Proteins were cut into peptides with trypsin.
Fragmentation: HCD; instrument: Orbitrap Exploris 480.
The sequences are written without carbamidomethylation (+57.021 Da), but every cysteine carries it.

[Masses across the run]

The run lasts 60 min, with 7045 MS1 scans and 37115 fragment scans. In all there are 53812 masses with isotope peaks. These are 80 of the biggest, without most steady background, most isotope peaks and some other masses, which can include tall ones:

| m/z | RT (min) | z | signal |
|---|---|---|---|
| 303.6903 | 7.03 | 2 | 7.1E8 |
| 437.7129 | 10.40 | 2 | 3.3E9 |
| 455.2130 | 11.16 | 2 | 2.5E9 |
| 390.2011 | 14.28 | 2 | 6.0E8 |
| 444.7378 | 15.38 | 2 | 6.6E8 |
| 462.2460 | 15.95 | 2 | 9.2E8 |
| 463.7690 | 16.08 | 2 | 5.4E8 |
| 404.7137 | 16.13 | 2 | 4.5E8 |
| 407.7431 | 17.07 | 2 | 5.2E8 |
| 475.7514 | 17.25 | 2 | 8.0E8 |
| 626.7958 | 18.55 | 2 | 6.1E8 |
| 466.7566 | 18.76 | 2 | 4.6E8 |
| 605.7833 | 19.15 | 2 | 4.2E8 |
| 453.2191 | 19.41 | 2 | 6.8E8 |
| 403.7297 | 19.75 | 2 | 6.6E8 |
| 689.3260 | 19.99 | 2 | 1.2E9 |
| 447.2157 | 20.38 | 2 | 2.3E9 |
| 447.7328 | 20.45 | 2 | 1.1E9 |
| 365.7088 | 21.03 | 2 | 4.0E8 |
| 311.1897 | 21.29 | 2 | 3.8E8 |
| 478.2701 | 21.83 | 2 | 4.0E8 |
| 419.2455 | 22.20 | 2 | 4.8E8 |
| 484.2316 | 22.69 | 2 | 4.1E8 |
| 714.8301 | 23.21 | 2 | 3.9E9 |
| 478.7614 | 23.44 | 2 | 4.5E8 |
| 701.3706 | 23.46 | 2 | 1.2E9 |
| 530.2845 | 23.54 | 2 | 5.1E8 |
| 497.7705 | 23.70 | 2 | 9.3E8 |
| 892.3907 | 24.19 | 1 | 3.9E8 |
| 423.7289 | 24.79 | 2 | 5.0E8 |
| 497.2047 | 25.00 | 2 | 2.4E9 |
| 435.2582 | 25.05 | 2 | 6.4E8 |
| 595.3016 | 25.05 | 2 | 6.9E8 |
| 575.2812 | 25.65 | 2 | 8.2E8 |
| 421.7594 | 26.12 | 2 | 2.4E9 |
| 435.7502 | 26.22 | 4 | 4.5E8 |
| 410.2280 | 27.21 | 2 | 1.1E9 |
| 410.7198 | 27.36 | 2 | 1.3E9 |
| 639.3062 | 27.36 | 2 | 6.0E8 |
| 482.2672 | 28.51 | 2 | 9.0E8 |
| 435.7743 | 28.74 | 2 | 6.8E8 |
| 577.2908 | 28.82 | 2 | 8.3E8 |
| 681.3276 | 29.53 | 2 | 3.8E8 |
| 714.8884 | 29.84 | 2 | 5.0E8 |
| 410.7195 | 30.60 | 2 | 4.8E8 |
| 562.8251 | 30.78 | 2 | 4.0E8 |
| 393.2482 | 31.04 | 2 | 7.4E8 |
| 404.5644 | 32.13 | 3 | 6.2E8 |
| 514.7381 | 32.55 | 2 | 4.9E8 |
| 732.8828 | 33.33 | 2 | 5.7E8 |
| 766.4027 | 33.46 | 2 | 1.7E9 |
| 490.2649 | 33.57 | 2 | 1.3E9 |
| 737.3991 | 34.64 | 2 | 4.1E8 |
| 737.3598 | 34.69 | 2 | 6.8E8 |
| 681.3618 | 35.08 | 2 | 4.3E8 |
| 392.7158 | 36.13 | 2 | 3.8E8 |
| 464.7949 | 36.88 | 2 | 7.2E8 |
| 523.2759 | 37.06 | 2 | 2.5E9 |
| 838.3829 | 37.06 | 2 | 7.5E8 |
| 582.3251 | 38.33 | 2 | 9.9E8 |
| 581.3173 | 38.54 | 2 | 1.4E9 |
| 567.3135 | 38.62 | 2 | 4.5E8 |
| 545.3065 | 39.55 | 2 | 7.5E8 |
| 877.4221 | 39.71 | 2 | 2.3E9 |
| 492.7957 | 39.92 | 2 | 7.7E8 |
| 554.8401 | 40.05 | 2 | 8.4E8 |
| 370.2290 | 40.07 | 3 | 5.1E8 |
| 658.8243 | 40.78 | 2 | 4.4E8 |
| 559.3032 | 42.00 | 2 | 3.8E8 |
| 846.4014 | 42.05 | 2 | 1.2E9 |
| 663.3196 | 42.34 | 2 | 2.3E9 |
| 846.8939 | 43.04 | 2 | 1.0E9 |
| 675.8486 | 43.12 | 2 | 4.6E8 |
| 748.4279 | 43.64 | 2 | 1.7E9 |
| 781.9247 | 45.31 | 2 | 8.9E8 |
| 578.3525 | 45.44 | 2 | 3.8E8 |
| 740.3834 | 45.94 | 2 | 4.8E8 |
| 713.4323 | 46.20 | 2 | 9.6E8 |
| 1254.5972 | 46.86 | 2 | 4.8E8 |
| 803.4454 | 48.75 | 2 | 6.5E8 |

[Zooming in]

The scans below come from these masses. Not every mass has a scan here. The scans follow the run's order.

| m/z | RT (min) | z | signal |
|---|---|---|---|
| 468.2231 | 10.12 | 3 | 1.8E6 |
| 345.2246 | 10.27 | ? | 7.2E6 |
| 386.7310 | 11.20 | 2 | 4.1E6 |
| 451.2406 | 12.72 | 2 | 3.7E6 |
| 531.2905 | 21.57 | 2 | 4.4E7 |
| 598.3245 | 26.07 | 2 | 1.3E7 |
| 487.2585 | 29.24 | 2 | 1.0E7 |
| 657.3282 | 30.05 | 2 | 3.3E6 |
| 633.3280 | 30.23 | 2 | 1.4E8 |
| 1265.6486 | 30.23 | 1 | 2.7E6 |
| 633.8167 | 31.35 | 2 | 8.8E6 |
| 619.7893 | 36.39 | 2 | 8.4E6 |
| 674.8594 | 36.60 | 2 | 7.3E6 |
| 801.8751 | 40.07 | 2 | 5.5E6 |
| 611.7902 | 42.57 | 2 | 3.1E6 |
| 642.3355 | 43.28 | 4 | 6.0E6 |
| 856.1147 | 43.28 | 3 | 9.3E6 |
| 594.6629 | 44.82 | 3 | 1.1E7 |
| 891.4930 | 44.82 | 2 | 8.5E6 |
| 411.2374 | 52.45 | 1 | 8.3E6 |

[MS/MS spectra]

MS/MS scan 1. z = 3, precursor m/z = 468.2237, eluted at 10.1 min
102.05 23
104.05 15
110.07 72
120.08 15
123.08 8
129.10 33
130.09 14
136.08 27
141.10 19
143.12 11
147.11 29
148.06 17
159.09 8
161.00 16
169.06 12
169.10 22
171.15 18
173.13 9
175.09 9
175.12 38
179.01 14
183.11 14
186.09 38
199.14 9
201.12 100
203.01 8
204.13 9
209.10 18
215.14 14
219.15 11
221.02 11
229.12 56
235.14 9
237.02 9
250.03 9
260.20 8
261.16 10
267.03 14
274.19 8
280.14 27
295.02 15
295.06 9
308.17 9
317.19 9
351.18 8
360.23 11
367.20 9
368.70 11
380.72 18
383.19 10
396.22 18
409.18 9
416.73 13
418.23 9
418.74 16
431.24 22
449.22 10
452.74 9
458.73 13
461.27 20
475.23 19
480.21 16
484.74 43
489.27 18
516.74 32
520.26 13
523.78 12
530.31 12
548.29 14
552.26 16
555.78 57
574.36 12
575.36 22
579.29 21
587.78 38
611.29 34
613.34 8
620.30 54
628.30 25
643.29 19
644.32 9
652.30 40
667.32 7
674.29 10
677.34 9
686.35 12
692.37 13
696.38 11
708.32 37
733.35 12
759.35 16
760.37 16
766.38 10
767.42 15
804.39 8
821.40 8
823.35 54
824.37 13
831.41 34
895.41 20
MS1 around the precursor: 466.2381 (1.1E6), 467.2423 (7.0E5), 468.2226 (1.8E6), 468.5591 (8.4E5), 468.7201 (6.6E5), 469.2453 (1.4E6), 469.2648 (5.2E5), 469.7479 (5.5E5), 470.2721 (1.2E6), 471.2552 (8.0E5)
Ions assigned:
* 102.05 = imm. E
* 104.05 = imm. M
* 110.07 = imm. H
* 175.12 = y1
* 201.12 = a2
* 229.12 = b2
* 280.14 = internal AAH
* 317.19 = y3
* 351.18 = internal AAHA
* 409.18 = internal EAAH
* 431.24 = y4
* 484.74 = y9-CH4SO++
* 516.74 = y9++
* 520.26 = y10-CH4SO++
* 530.31 = y5
* 552.26 = y10++
* 555.78 = y11-CH4SO++
* 579.29 = b6
* 587.78 = y11++
* 613.34 = y6-CH4SO
* 620.30 = y12-CH4SO++
* 643.29 = y12-H2O++
* 652.30 = y12++
* 677.34 = y6
* 824.37 = y7
* 831.41 = y8-CH4SO
* 895.41 = y8
Putative IDs: {"VEAAHAM[Oxidation]M[Oxidation]VNAAR": 0.99}

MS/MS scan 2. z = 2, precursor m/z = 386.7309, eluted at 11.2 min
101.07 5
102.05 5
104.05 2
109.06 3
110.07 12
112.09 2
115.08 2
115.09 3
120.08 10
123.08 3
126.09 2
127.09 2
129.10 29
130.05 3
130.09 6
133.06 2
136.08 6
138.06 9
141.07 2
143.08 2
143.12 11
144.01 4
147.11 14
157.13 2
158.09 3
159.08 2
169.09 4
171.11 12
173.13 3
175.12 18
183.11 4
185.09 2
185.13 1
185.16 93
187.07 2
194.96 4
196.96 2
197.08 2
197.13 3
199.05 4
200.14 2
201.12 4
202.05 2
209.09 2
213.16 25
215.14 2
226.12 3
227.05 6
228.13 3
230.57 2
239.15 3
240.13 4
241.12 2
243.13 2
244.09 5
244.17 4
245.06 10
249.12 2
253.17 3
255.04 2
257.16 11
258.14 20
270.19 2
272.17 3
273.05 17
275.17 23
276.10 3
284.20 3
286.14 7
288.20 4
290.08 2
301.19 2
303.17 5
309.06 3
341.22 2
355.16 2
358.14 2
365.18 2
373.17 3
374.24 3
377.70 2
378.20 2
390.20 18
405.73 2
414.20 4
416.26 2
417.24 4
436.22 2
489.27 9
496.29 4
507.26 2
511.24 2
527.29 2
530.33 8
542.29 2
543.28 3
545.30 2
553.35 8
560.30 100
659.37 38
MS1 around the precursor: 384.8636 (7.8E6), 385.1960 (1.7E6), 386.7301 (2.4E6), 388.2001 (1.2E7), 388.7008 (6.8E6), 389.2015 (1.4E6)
Ions assigned:
* 101.07 = imm. Q
* 129.10 = y1-H2O
* 130.09 = y1-NH3
* 143.12 = internal VA-CO
* 147.11 = y1
* 171.11 = internal VA
* 185.16 = a2
* 213.16 = b2
* 244.09 = internal DQ
* 257.16 = y2-H2O
* 258.14 = y2-NH3
* 275.17 = y2
* 284.20 = b3
* 286.14 = internal AVD
* 373.17 = y3-NH3
* 390.20 = y3
* 414.20 = internal AVDQ
* 489.27 = y4
* 542.29 = y5-H2O
* 543.28 = y5-NH3
* 560.30 = y5
* 659.37 = y6
Putative IDs: {"IVAVDQK": 0.98}

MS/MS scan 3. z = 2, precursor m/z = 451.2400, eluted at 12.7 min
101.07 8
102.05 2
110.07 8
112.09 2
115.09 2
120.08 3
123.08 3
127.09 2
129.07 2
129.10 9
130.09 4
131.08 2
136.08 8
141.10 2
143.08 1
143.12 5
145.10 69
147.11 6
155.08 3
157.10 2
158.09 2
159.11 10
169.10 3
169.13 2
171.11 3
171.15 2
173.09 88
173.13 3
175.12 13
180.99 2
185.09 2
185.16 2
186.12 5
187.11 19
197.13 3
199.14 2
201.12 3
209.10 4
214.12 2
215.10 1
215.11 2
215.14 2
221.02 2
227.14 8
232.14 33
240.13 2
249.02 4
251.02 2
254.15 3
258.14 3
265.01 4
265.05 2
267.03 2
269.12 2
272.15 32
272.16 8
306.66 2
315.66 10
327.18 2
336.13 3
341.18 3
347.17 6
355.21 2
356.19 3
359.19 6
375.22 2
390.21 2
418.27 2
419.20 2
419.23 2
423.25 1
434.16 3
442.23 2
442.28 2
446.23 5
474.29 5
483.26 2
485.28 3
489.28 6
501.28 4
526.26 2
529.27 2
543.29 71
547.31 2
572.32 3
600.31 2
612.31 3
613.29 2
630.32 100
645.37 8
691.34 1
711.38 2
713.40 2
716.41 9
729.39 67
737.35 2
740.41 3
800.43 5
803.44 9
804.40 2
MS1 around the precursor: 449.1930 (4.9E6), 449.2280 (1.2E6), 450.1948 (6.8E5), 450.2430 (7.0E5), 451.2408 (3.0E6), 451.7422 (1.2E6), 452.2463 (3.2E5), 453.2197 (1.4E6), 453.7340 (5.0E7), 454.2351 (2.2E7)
Ions assigned:
* 112.09 = imm. R-NH3
* 143.12 = internal AV-CO
* 145.10 = a2
* 155.08 = b2-H2O
* 157.10 = internal SP-CO
* 158.09 = y1-NH3
* 159.11 = internal VS-CO
* 169.10 = internal VS-H2O
* 169.13 = internal PV-CO
* 171.11 = internal AV
* 173.09 = b2
* 175.12 = y1
* 185.09 = internal SP
* 187.11 = internal VS
* 197.13 = internal PV
* 215.10 = internal VD
* 215.11 = y2-NH3
* 232.14 = y2
* 240.13 = internal AVS-H2O
* 254.15 = b3-H2O
* 258.14 = internal AVS
* 272.15 = y5++
* 272.16 = b3
* 306.66 = y6-H2O++
* 315.66 = y6++
* 341.18 = b4-H2O
* 347.17 = y3
* 356.19 = y7-H2O++
* 359.19 = b4
* 442.23 = parent-H2O++
* 446.23 = y4
* 526.26 = y5-NH3
* 543.29 = y5
* 612.31 = y6-H2O
* 613.29 = y6-NH3
* 630.32 = y6
* 711.38 = y7-H2O
* 729.39 = y7
* 800.43 = y8
Putative IDs: {"TAVSPVDGR": 0.99}

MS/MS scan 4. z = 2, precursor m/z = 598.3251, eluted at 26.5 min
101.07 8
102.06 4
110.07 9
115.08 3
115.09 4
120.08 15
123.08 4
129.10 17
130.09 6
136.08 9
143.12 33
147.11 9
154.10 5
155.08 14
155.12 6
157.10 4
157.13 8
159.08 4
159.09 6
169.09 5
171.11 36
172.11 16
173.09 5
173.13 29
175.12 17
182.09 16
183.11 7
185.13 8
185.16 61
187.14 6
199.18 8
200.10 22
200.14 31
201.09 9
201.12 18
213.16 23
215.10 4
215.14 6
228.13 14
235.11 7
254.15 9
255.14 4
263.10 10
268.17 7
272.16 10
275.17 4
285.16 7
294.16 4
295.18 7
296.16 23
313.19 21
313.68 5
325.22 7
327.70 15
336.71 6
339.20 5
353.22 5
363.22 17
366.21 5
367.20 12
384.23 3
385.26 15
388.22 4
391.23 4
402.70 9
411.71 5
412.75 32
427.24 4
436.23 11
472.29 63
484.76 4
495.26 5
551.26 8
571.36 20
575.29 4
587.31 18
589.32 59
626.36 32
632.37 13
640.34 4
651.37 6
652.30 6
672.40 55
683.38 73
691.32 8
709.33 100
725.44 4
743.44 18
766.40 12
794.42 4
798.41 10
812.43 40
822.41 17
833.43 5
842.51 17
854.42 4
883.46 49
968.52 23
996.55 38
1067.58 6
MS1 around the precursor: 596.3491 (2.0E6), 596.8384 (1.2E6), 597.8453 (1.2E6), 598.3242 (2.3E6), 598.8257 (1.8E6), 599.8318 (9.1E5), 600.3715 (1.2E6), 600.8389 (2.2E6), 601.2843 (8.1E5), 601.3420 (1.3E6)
Ions assigned:
* 101.07 = a1
* 102.06 = imm. E
* 172.11 = a2
* 175.12 = y1
* 182.09 = b2-H2O
* 200.10 = b2
* 295.18 = b3-H2O
* 296.16 = b3-NH3
* 313.19 = b3
* 313.68 = y6++
* 366.21 = b4-H2O
* 367.20 = b4-NH3
* 384.23 = b4
* 385.26 = y3
* 472.29 = y4
* 495.26 = b5-H2O
* 589.32 = parent-H2O++
* 626.36 = y6
* 683.38 = y7
* 794.42 = y8-H2O
* 812.43 = y8
* 883.46 = y9
* 996.55 = y10
* 1067.58 = y11
Putative IDs: {"QALAEGPGSPLR": 0.99}
Likely interfering peptide: NIGISAHIDAGK/2 at m/z 598.33, with y1 147.11, b2 228.13, y3 275.17, b3 285.16, y6 640.34, y8 798.41, y10 968.52

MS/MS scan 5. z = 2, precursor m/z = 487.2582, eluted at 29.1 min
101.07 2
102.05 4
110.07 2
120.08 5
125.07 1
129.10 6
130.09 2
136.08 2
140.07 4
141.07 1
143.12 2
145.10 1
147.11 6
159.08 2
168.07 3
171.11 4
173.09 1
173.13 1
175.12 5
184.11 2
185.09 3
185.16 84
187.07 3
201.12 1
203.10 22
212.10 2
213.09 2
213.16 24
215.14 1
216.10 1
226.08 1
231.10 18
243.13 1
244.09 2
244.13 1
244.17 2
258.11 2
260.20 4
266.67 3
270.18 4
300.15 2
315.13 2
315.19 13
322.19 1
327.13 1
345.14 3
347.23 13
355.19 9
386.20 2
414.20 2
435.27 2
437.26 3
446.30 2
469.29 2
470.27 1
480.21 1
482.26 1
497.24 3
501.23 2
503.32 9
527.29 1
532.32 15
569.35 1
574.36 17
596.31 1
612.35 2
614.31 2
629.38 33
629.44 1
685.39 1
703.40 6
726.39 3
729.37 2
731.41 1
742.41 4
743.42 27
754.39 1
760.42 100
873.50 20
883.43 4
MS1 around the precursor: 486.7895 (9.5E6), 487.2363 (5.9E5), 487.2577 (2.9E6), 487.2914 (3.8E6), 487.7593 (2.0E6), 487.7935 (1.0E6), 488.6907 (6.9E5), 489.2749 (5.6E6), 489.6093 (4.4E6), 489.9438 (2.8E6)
Ions assigned:
* 102.05 = imm. E
* 120.08 = imm. F
* 175.12 = y1
* 203.10 = a2
* 213.09 = b2-H2O
* 231.10 = b2
* 266.67 = y4++
* 315.19 = y5++
* 322.19 = y2
* 327.13 = b3-H2O
* 345.14 = b3
* 435.27 = y3
* 532.32 = y4
* 612.35 = y5-NH3
* 629.38 = y5
* 726.39 = y6-NH3
* 743.42 = y6
Putative IDs: {"TENPPLFR": 0.99}

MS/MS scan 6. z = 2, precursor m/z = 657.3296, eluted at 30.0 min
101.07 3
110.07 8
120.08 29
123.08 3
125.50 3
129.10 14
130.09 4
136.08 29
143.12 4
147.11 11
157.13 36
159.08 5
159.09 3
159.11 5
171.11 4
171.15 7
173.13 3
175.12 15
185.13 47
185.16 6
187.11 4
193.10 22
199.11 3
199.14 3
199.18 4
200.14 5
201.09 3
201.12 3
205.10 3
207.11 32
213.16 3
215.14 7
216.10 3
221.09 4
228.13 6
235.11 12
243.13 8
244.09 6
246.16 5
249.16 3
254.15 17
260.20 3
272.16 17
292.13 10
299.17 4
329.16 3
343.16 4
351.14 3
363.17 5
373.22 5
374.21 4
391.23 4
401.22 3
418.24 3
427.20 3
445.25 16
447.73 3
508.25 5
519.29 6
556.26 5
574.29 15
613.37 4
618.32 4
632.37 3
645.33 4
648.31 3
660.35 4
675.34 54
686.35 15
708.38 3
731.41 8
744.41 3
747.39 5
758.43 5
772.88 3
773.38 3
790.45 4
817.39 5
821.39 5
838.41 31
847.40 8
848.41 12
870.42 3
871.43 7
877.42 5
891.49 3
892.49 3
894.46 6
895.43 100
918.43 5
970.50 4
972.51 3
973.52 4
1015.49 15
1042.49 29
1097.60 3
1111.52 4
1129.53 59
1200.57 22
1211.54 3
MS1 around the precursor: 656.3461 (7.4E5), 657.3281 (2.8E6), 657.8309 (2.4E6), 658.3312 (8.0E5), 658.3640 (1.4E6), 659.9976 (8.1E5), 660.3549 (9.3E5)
Ions assigned:
* 101.07 = imm. Q
* 120.08 = imm. F
* 136.08 = imm. Y
* 157.13 = a2
* 159.08 = internal AS
* 175.12 = y1
* 185.13 = b2
* 193.10 = internal GY-CO
* 201.09 = internal EA
* 205.10 = internal FG
* 207.11 = internal SF-CO
* 221.09 = internal GY
* 235.11 = internal SF
* 246.16 = y2
* 254.15 = b3-H2O
* 272.16 = b3
* 292.13 = internal SFG
* 363.17 = internal ASFG
* 374.21 = y3
* 401.22 = b4-H2O
* 445.25 = y4
* 556.26 = y10-H2O++
* 574.29 = y5
* 675.34 = y6
* 838.41 = y7
* 877.42 = y8-H2O
* 895.43 = y8
* 1042.49 = y9
* 1111.52 = y10-H2O
* 1129.53 = y10
* 1200.57 = y11
Putative IDs: {"IASFGYTEAQAR": 0.99}

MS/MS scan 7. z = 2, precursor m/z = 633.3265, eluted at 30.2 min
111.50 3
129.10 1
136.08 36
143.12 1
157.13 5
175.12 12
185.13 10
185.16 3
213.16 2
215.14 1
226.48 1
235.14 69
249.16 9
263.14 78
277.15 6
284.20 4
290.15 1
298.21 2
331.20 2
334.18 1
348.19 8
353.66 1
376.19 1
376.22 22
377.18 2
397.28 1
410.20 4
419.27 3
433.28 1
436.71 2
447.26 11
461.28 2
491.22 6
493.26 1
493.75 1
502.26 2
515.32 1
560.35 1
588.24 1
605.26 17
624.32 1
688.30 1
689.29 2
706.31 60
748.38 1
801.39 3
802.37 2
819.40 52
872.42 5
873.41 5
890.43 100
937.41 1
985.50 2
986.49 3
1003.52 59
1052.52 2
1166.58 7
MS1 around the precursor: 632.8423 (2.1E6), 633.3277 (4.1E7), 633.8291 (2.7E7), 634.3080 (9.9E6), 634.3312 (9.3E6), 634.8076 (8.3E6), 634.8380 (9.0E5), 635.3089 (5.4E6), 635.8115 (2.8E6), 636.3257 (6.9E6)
Ions assigned:
* 136.08 = imm. Y
* 157.13 = internal IA-CO
* 175.12 = y1
* 185.13 = internal IA
* 215.14 = internal LT
* 235.14 = a2
* 249.16 = internal YI-CO
* 263.14 = b2
* 277.15 = internal YI
* 290.15 = y2
* 298.21 = internal IAL
* 348.19 = internal YIA
* 353.66 = y6++
* 376.22 = b3
* 377.18 = y3
* 410.20 = y7++
* 419.27 = a4
* 436.71 = y8-H2O++
* 447.26 = b4
* 461.28 = internal YIAL
* 491.22 = y4
* 493.26 = y9-H2O++
* 493.75 = y9-NH3++
* 502.26 = y9++
* 560.35 = b5
* 588.24 = y5-NH3
* 605.26 = y5
* 624.32 = parent-H2O++
* 688.30 = y6-H2O
* 689.29 = y6-NH3
* 706.31 = y6
* 801.39 = y7-H2O
* 802.37 = y7-NH3
* 819.40 = y7
* 872.42 = y8-H2O
* 873.41 = y8-NH3
* 890.43 = y8
* 985.50 = y9-H2O
* 986.49 = y9-NH3
* 1003.52 = y9
* 1166.58 = y10
Putative IDs: {"VYIALTNNSDR": 0.99}

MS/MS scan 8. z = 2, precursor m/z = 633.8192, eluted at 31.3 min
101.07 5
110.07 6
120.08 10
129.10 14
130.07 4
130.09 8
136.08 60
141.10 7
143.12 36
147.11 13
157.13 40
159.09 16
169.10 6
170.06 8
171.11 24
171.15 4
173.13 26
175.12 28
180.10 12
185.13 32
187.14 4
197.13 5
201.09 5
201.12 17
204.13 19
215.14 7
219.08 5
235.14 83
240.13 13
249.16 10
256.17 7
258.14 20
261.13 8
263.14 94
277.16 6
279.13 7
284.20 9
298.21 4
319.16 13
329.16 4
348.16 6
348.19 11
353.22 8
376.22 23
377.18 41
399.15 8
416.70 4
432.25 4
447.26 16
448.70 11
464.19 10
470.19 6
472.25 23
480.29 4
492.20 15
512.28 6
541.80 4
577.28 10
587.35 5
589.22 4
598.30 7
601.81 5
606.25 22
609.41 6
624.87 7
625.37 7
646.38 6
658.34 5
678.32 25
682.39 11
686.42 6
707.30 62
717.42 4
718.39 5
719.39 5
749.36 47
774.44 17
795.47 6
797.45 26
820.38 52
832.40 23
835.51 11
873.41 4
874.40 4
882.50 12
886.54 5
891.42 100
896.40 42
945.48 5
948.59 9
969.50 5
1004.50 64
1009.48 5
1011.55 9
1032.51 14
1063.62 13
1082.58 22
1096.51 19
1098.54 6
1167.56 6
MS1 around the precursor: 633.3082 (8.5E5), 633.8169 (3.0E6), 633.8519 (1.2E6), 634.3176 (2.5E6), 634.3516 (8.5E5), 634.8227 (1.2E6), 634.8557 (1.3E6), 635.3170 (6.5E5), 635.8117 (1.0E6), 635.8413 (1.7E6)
Relative to scan 7, this peptide measures about 0.99 Da heavier. Shared peaks include that scan's b2, b3, b4, y1 and y3. Shifted by that mass: scan 7's y4 to 492.20, y5 to 606.25, y6 to 707.30, y7 to 820.38, y8 to 891.42.
Ions assigned:
* 136.08 = imm. Y
* 157.13 = internal IA-CO
* 175.12 = y1
* 185.13 = internal IA
* 187.14 = internal LT-CO
* 197.13 = internal LT-H2O
* 215.14 = internal LT
* 235.14 = a2
* 249.16 = internal YI-CO
* 263.14 = b2
* 277.16 = internal YI
* 298.21 = internal IAL
* 348.19 = internal YIA
* 376.22 = b3
* 377.18 = y3
* 447.26 = b4
* 492.20 = y4
* 589.22 = y5-NH3
* 606.25 = y5
* 707.30 = y6
* 820.38 = y7
* 873.41 = y8-H2O
* 874.40 = y8-NH3
* 891.42 = y8
* 1004.50 = y9
* 1167.56 = y10
Putative IDs: {"VYIALTNN[Deamidated]SDR": 0.99}

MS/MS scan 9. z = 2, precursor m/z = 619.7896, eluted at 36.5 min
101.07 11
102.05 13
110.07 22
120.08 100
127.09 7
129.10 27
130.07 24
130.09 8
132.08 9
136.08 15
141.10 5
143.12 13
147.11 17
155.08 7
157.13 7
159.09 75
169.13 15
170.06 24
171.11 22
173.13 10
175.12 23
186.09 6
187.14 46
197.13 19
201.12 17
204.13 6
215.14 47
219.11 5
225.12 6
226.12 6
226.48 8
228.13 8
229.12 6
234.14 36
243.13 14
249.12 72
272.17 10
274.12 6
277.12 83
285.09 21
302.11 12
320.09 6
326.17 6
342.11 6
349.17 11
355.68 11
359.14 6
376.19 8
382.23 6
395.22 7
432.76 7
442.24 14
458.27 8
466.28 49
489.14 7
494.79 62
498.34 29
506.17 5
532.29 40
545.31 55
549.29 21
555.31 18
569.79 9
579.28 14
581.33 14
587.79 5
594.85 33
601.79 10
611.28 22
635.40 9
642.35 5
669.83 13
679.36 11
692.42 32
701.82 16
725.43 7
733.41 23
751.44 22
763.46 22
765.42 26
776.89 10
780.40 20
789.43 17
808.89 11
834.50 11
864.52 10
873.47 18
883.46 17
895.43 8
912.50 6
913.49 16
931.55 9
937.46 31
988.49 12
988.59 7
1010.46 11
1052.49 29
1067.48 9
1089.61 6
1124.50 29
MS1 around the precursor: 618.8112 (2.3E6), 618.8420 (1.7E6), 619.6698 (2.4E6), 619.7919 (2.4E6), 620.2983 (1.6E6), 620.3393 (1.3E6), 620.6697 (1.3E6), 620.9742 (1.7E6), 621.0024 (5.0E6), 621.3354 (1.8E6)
Ions assigned:
* 129.10 = y1-H2O
* 130.09 = y1-NH3
* 147.11 = y1
* 159.09 = imm. W
* 234.14 = y2
* 274.12 = a2
* 302.11 = b2
* 349.17 = y3
* 359.14 = b3
* 506.17 = b4
* 549.29 = y5
* 587.79 = parent-CH4SO++
* 611.28 = parent-NH3++
* 733.41 = y7
* 873.47 = y9-CH4SO
* 937.46 = y9
* 988.49 = y10-CH4SO
* 1052.49 = y10
Putative IDs: {"WDGM[Oxidation]LASLDSK": 0.99}

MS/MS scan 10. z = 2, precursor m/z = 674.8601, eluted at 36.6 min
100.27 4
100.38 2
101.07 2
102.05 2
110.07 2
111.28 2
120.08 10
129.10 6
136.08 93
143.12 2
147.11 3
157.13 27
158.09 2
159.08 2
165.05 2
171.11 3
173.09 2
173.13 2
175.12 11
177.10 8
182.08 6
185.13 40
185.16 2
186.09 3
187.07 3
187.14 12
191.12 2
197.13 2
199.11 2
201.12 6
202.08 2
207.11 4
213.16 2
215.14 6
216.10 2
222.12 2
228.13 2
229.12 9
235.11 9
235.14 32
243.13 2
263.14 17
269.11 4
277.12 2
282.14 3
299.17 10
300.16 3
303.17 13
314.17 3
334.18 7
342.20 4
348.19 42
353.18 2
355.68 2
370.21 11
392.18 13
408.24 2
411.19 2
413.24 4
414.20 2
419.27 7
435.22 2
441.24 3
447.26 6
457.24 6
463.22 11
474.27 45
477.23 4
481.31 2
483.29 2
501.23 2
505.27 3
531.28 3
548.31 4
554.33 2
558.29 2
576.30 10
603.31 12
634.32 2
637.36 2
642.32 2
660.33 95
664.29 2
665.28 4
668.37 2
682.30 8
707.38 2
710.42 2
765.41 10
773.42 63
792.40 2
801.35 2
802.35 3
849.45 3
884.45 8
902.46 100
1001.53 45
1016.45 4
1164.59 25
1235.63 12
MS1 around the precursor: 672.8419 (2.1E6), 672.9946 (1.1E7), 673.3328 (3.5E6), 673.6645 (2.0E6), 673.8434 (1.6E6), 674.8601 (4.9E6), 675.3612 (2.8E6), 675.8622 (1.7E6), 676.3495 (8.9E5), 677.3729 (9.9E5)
Ions assigned:
* 102.05 = imm. E
* 136.08 = imm. Y
* 143.12 = internal LG-CO
* 157.13 = a2
* 158.09 = y1-NH3
* 159.08 = internal GE-CO
* 171.11 = internal LG
* 175.12 = y1
* 185.13 = b2
* 187.07 = internal GE
* 199.11 = internal PT
* 201.12 = internal VE-CO
* 207.11 = internal AY-CO
* 215.14 = internal EL-CO
* 229.12 = internal VE
* 235.11 = internal AY
* 235.14 = internal YV-CO
* 243.13 = internal EL
* 263.14 = internal YV
* 282.14 = internal ELG-H2O
* 300.16 = internal ELG
* 334.18 = internal AYV
* 342.20 = internal VEL
* 348.19 = b3
* 392.18 = internal YVE
* 419.27 = a4
* 447.26 = b4
* 457.24 = y4-NH3
* 463.22 = internal AYVE
* 474.27 = y4
* 505.27 = internal YVEL
* 548.31 = a5
* 558.29 = b5-H2O
* 576.30 = b5
* 603.31 = y5
* 642.32 = y6-H2O
* 660.33 = y6
* 773.42 = y7
* 884.45 = y8-H2O
* 902.46 = y8
* 1001.53 = y9
* 1164.59 = y10
* 1235.63 = y11
Putative IDs: {"IAYVELGEPTTR": 0.99}

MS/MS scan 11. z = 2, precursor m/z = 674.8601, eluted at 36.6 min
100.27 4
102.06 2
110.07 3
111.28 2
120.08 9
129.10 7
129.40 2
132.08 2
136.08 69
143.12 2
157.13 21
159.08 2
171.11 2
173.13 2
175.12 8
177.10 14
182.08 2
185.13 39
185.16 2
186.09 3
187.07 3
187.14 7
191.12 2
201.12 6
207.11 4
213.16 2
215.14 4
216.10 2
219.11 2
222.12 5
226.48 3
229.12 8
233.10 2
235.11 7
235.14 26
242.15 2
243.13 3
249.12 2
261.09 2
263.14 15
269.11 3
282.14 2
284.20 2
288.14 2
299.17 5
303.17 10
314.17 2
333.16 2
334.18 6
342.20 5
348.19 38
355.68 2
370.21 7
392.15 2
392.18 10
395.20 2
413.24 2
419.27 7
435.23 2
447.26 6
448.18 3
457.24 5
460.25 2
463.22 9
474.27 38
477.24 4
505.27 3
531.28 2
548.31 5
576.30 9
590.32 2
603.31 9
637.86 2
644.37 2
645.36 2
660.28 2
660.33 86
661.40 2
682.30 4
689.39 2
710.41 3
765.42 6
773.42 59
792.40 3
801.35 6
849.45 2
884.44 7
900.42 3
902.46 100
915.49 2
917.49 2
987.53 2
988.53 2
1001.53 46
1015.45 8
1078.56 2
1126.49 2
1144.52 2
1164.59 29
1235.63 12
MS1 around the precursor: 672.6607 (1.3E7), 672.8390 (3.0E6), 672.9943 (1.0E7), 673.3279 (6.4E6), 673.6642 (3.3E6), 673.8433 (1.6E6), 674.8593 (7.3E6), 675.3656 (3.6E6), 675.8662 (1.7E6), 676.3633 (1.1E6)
The same precursor as scan 10 and at about the same time. The peaks in common include scan 10's y4, y5, y6, y7, y8, y9, y10 and y11.
Ions assigned:
* 102.06 = imm. E
* 136.08 = imm. Y
* 143.12 = internal LG-CO
* 157.13 = a2
* 159.08 = internal GE-CO
* 171.11 = internal LG
* 175.12 = y1
* 185.13 = b2
* 187.07 = internal GE
* 201.12 = internal VE-CO
* 207.11 = internal AY-CO
* 215.14 = internal EL-CO
* 229.12 = internal VE
* 235.11 = internal AY
* 235.14 = internal YV-CO
* 243.13 = internal EL
* 263.14 = internal YV
* 334.18 = internal AYV
* 342.20 = internal VEL
* 348.19 = b3
* 392.18 = internal YVE
* 419.27 = a4
* 447.26 = b4
* 457.24 = y4-NH3
* 463.22 = internal AYVE
* 474.27 = y4
* 505.27 = internal YVEL
* 548.31 = a5
* 576.30 = b5
* 603.31 = y5
* 660.33 = y6
* 689.39 = b6
* 773.42 = y7
* 884.44 = y8-H2O
* 902.46 = y8
* 1001.53 = y9
* 1164.59 = y10
* 1235.63 = y11
Putative IDs: {"IAYVELGEPTTR": 0.99}

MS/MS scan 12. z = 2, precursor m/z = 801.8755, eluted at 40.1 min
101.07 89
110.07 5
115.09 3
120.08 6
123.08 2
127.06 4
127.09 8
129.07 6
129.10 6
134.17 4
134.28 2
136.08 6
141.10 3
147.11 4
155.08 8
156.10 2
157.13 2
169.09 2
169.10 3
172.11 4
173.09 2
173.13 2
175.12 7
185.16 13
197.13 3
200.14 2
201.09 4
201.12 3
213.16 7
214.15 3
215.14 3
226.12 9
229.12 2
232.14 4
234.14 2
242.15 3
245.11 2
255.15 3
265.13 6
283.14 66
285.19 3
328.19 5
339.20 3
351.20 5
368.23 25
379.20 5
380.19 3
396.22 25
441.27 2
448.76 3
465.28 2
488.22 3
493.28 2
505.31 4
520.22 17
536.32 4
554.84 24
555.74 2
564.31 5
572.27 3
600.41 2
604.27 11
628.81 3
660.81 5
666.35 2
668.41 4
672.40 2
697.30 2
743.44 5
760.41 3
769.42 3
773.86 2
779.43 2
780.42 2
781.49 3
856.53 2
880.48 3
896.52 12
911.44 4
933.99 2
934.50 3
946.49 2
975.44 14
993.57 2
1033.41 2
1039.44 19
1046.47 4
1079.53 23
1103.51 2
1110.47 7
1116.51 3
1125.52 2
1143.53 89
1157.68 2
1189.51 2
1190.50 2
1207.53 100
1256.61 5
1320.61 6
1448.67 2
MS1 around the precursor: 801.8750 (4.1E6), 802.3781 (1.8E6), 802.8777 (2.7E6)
Ions assigned:
* 101.07 = imm. Q
* 127.09 = a2
* 155.08 = b2
* 175.12 = y1
* 255.15 = a3
* 265.13 = b3-H2O
* 283.14 = b3
* 339.20 = internal PQL
* 368.23 = a4
* 379.20 = b4-NH3
* 380.19 = internal PAPN
* 396.22 = b4
* 465.28 = a5
* 488.22 = y8-CH4SO++
* 493.28 = b5
* 520.22 = y8++
* 536.32 = a6
* 555.74 = y9++
* 564.31 = b6
* 572.27 = y10-CH4SO++
* 604.27 = y10++
* 628.81 = y11-CH4SO++
* 660.81 = y11++
* 697.30 = y5
* 975.44 = y8-CH4SO
* 1039.44 = y8
* 1046.47 = y9-CH4SO
* 1110.47 = y9
* 1143.53 = y10-CH4SO
* 1189.51 = y10-H2O
* 1190.50 = y10-NH3
* 1207.53 = y10
* 1256.61 = y11-CH4SO
* 1320.61 = y11
* 1448.67 = y12
Putative IDs: {"GPQLPAPNMLM[Oxidation]M[Oxidation]DR": 0.85, "GPQLPAPNM[Oxidation]LM[Oxidation]MDR": 0.05, "GPQLPAPNM[Oxidation]LMM[Oxidation]DR": 0.05}
Localization is not certain.

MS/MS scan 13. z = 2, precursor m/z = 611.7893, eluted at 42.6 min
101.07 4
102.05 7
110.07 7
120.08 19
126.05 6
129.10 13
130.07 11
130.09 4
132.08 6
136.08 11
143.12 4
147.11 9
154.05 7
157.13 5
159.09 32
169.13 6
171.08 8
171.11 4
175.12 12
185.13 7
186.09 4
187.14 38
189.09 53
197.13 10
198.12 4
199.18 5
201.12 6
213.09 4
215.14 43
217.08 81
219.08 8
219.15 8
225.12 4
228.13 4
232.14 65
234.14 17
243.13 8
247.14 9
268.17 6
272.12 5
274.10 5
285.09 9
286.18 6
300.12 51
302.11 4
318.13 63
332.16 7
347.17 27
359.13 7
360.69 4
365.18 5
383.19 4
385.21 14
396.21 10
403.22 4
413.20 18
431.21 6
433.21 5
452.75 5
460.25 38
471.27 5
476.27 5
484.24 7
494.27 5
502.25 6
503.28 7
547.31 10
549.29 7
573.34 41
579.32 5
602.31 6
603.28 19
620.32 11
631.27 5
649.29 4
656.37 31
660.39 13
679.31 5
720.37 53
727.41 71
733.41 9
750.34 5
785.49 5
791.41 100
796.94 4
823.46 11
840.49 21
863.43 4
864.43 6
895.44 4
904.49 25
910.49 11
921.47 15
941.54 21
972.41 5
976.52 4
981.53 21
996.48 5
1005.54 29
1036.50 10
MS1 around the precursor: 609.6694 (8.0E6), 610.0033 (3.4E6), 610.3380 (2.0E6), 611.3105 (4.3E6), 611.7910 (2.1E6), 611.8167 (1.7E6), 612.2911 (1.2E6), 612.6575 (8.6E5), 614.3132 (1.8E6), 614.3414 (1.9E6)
Against scan 9, this peptide measures about 16.00 Da lighter. Shared peaks include that scan's b2, b3, y1, y2, y5 and y7. Shifted by that mass: scan 9's y9 to 921.47, y10 to 1036.50.
Ions assigned:
* 129.10 = y1-H2O
* 130.09 = y1-NH3
* 147.11 = y1
* 159.09 = imm. W
* 234.14 = y2
* 302.11 = b2
* 359.13 = b3
* 549.29 = y5
* 603.28 = parent-NH3++
* 620.32 = y6
* 733.41 = y7
* 921.47 = y9
* 1036.50 = y10
Putative IDs: {"WDGMLASLDSK": 0.90}
Likely interfering peptide: FVLIAPDEYR/2 at m/z 611.83, with y1 175.12, b2 247.14, y5 679.31, y6 750.34, y7 863.43, y8 976.52

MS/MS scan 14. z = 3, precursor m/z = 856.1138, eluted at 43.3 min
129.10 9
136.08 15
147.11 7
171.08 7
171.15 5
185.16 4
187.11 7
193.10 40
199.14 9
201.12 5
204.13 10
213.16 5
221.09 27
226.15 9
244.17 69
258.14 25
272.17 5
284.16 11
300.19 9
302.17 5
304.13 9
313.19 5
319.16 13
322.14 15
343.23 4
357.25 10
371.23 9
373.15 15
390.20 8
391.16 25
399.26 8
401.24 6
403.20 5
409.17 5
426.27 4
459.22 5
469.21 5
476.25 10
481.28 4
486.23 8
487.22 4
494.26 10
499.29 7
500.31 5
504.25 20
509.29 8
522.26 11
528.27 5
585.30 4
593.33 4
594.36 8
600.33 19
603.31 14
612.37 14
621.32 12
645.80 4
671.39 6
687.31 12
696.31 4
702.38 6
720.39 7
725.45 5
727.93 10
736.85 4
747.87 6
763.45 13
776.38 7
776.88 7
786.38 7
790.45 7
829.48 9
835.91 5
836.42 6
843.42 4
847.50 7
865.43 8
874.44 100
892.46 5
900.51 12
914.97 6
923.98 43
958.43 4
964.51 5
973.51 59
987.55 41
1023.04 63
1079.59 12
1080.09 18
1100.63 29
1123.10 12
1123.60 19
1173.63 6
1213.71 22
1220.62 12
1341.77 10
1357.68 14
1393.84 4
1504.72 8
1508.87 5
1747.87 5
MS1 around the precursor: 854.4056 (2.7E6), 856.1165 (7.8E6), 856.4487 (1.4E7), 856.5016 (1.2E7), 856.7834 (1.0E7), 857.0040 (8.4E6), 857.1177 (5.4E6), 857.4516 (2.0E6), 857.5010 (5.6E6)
Ions assigned:
* 129.10 = y1-H2O
* 136.08 = imm. Y
* 147.11 = y1
* 171.15 = internal VV-CO
* 185.16 = internal LV-CO
* 187.11 = internal SV
* 193.10 = a2
* 199.14 = internal VV
* 201.12 = internal SL
* 213.16 = internal LV
* 221.09 = b2
* 226.15 = y2-H2O
* 244.17 = y2
* 284.16 = internal TSL-H2O
* 300.19 = internal SLV
* 302.17 = internal TSL
* 304.13 = b3-H2O
* 313.19 = y6-H2O++
* 322.14 = b3
* 357.25 = y3
* 391.16 = b4-H2O
* 399.26 = internal SLVV
* 401.24 = internal TSLV
* 409.17 = b4
* 494.26 = a5
* 504.25 = b5-H2O
* 522.26 = b5
* 528.27 = internal PVGHH
* 593.33 = a6
* 603.31 = b6-H2O
* 621.32 = b6
* 702.38 = b7-H2O
* 720.39 = b7
* 747.87 = y13++
* 776.38 = y14++
* 776.88 = y14++ iso1
* 790.45 = y7
* 865.43 = y16-H2O++
* 874.44 = y16++
* 914.97 = y17-H2O++
* 923.98 = y17++
* 964.51 = y18-H2O++
* 973.51 = y18++
* 1023.04 = y19++
* 1079.59 = y20++
* 1080.09 = y20++ iso1
* 1123.10 = y21++
* 1123.60 = y21++ iso1
* 1173.63 = y22++
* 1220.62 = y11
* 1357.68 = y12
* 1747.87 = y16
Putative IDs: {"GYTSLVVVPVGHHSVEDFNATLPK": 0.99}

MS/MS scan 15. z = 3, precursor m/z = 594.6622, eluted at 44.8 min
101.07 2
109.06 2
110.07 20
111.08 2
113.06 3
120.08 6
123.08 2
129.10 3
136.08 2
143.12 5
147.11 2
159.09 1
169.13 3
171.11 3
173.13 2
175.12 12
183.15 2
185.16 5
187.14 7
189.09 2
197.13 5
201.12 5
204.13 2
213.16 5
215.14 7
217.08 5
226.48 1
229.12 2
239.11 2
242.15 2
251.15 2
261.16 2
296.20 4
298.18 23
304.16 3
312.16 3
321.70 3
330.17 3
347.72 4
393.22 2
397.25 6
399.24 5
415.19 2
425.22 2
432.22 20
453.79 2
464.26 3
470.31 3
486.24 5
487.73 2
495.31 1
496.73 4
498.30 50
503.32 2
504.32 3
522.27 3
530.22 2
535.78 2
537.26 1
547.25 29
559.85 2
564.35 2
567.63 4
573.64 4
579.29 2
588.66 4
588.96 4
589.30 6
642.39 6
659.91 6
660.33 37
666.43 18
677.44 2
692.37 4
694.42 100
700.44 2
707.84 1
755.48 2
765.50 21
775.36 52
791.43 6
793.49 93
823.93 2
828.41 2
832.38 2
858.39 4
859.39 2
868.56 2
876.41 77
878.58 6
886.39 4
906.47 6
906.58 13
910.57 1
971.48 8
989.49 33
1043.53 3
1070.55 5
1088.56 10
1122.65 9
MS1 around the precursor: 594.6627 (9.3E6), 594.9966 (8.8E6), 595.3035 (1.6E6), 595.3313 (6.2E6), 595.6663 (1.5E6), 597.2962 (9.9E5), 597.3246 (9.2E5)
Ions assigned:
* 101.07 = imm. Q
* 169.13 = internal VP-CO
* 175.12 = y1
* 185.16 = internal VL-CO
* 187.14 = internal LT-CO
* 189.09 = internal TD-CO
* 197.13 = internal VP
* 201.12 = internal EV-CO
* 213.16 = internal VL
* 215.14 = internal LT
* 217.08 = internal TD
* 229.12 = internal EV
* 296.20 = internal VPV
* 298.18 = b5++
* 304.16 = y2
* 312.16 = internal LTD-H2O
* 330.17 = internal LTD
* 347.72 = b6++
* 397.25 = b7++
* 399.24 = b3
* 415.19 = y3-NH3
* 432.22 = y3
* 453.79 = b8++
* 470.31 = a4
* 486.24 = y8-H2O++
* 495.31 = b9-H2O++
* 498.30 = b4
* 504.32 = b9++
* 530.22 = y4-NH3
* 535.78 = y9-H2O++
* 547.25 = y4
* 588.66 = parent-H2O+++
* 660.33 = y5
* 666.43 = a6
* 692.37 = y12++
* 694.42 = b6
* 765.50 = a7
* 775.36 = y6
* 793.49 = b7
* 858.39 = y7-H2O
* 859.39 = y7-NH3
* 876.41 = y7
* 878.58 = a8
* 906.58 = b8
* 971.48 = y8-H2O
* 989.49 = y8
* 1070.55 = y9-H2O
* 1088.56 = y9
* 1122.65 = b10
Putative IDs: {"RLEVPVVLTDIDQER": 0.99}

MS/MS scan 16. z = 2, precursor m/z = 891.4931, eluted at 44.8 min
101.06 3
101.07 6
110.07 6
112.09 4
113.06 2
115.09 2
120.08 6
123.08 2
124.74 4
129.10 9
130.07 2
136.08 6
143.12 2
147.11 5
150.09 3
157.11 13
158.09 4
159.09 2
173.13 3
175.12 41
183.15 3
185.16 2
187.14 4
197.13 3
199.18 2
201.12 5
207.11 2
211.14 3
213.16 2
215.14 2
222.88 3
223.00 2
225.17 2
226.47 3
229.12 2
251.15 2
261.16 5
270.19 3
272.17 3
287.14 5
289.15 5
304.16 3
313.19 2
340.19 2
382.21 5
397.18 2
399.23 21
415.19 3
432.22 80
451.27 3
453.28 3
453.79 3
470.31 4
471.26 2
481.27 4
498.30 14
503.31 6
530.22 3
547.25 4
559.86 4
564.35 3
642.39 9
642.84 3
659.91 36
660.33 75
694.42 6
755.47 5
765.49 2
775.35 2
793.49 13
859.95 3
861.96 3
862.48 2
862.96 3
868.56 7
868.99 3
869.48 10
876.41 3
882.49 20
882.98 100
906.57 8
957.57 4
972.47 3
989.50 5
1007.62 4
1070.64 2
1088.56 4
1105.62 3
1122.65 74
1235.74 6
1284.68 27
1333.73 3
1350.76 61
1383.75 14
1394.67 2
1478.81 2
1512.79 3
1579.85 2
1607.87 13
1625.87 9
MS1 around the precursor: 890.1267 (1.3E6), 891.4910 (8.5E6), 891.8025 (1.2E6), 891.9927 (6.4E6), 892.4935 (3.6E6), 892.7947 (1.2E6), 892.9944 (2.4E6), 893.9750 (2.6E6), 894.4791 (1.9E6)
The same neutral mass as scan 15, at another charge and at about the same time. Shared peaks include scan 15's y1, y2, y3, y4, y5, y7, y8 and y9.
Ions assigned:
* 101.07 = imm. Q
* 112.09 = imm. R-NH3
* 157.11 = y1-H2O
* 158.09 = y1-NH3
* 175.12 = y1
* 185.16 = internal VL-CO
* 187.14 = internal LT-CO
* 197.13 = internal VP
* 201.12 = internal EV-CO
* 213.16 = internal VL
* 215.14 = internal LT
* 229.12 = internal EV
* 270.19 = b2
* 287.14 = y2-NH3
* 304.16 = y2
* 382.21 = b3-NH3
* 399.23 = b3
* 415.19 = y3-NH3
* 432.22 = y3
* 453.79 = b8++
* 470.31 = a4
* 481.27 = b4-NH3
* 498.30 = b4
* 530.22 = y4-NH3
* 547.25 = y4
* 642.84 = y11++
* 660.33 = y5
* 694.42 = b6
* 765.49 = a7
* 793.49 = b7
* 876.41 = y7
* 882.49 = parent-H2O++
* 882.98 = parent-NH3++
* 906.57 = b8
* 972.47 = y8-NH3
* 989.50 = y8
* 1007.62 = b9
* 1088.56 = y9
* 1105.62 = b10-NH3
* 1122.65 = b10
* 1235.74 = b11
* 1284.68 = y11
* 1333.73 = b12-NH3
* 1350.76 = b12
* 1383.75 = y12
* 1478.81 = b13
* 1512.79 = y13
* 1607.87 = b14
* 1625.87 = y14
Putative IDs: {"RLEVPVVLTDIDQER": 0.99}

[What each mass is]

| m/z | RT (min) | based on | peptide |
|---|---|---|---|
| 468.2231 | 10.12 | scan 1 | VEAAHAM[Oxidation]M[Oxidation]VNAAR |
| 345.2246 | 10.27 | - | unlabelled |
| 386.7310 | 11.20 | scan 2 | IVAVDQK |
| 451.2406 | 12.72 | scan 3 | TAVSPVDGR |
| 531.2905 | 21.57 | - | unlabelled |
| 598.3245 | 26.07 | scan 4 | QALAEGPGSPLR |
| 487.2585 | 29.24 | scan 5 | TENPPLFR |
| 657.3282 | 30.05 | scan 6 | IASFGYTEAQAR |
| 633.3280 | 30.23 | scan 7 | VYIALTNNSDR |
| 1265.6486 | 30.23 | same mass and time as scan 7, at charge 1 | VYIALTNNSDR |
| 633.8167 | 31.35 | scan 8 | VYIALTNN[Deamidated]SDR |
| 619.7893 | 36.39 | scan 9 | WDGM[Oxidation]LASLDSK |
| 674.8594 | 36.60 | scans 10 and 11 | IAYVELGEPTTR |
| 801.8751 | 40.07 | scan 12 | GPQLPAPNMLM[Oxidation]M[Oxidation]DR (site uncertain) |
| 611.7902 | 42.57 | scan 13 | WDGMLASLDSK |
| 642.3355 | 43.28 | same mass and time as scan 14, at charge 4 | GYTSLVVVPVGHHSVEDFNATLPK |
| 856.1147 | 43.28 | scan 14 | GYTSLVVVPVGHHSVEDFNATLPK |
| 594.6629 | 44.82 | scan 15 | RLEVPVVLTDIDQER |
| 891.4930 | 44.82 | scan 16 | RLEVPVVLTDIDQER |
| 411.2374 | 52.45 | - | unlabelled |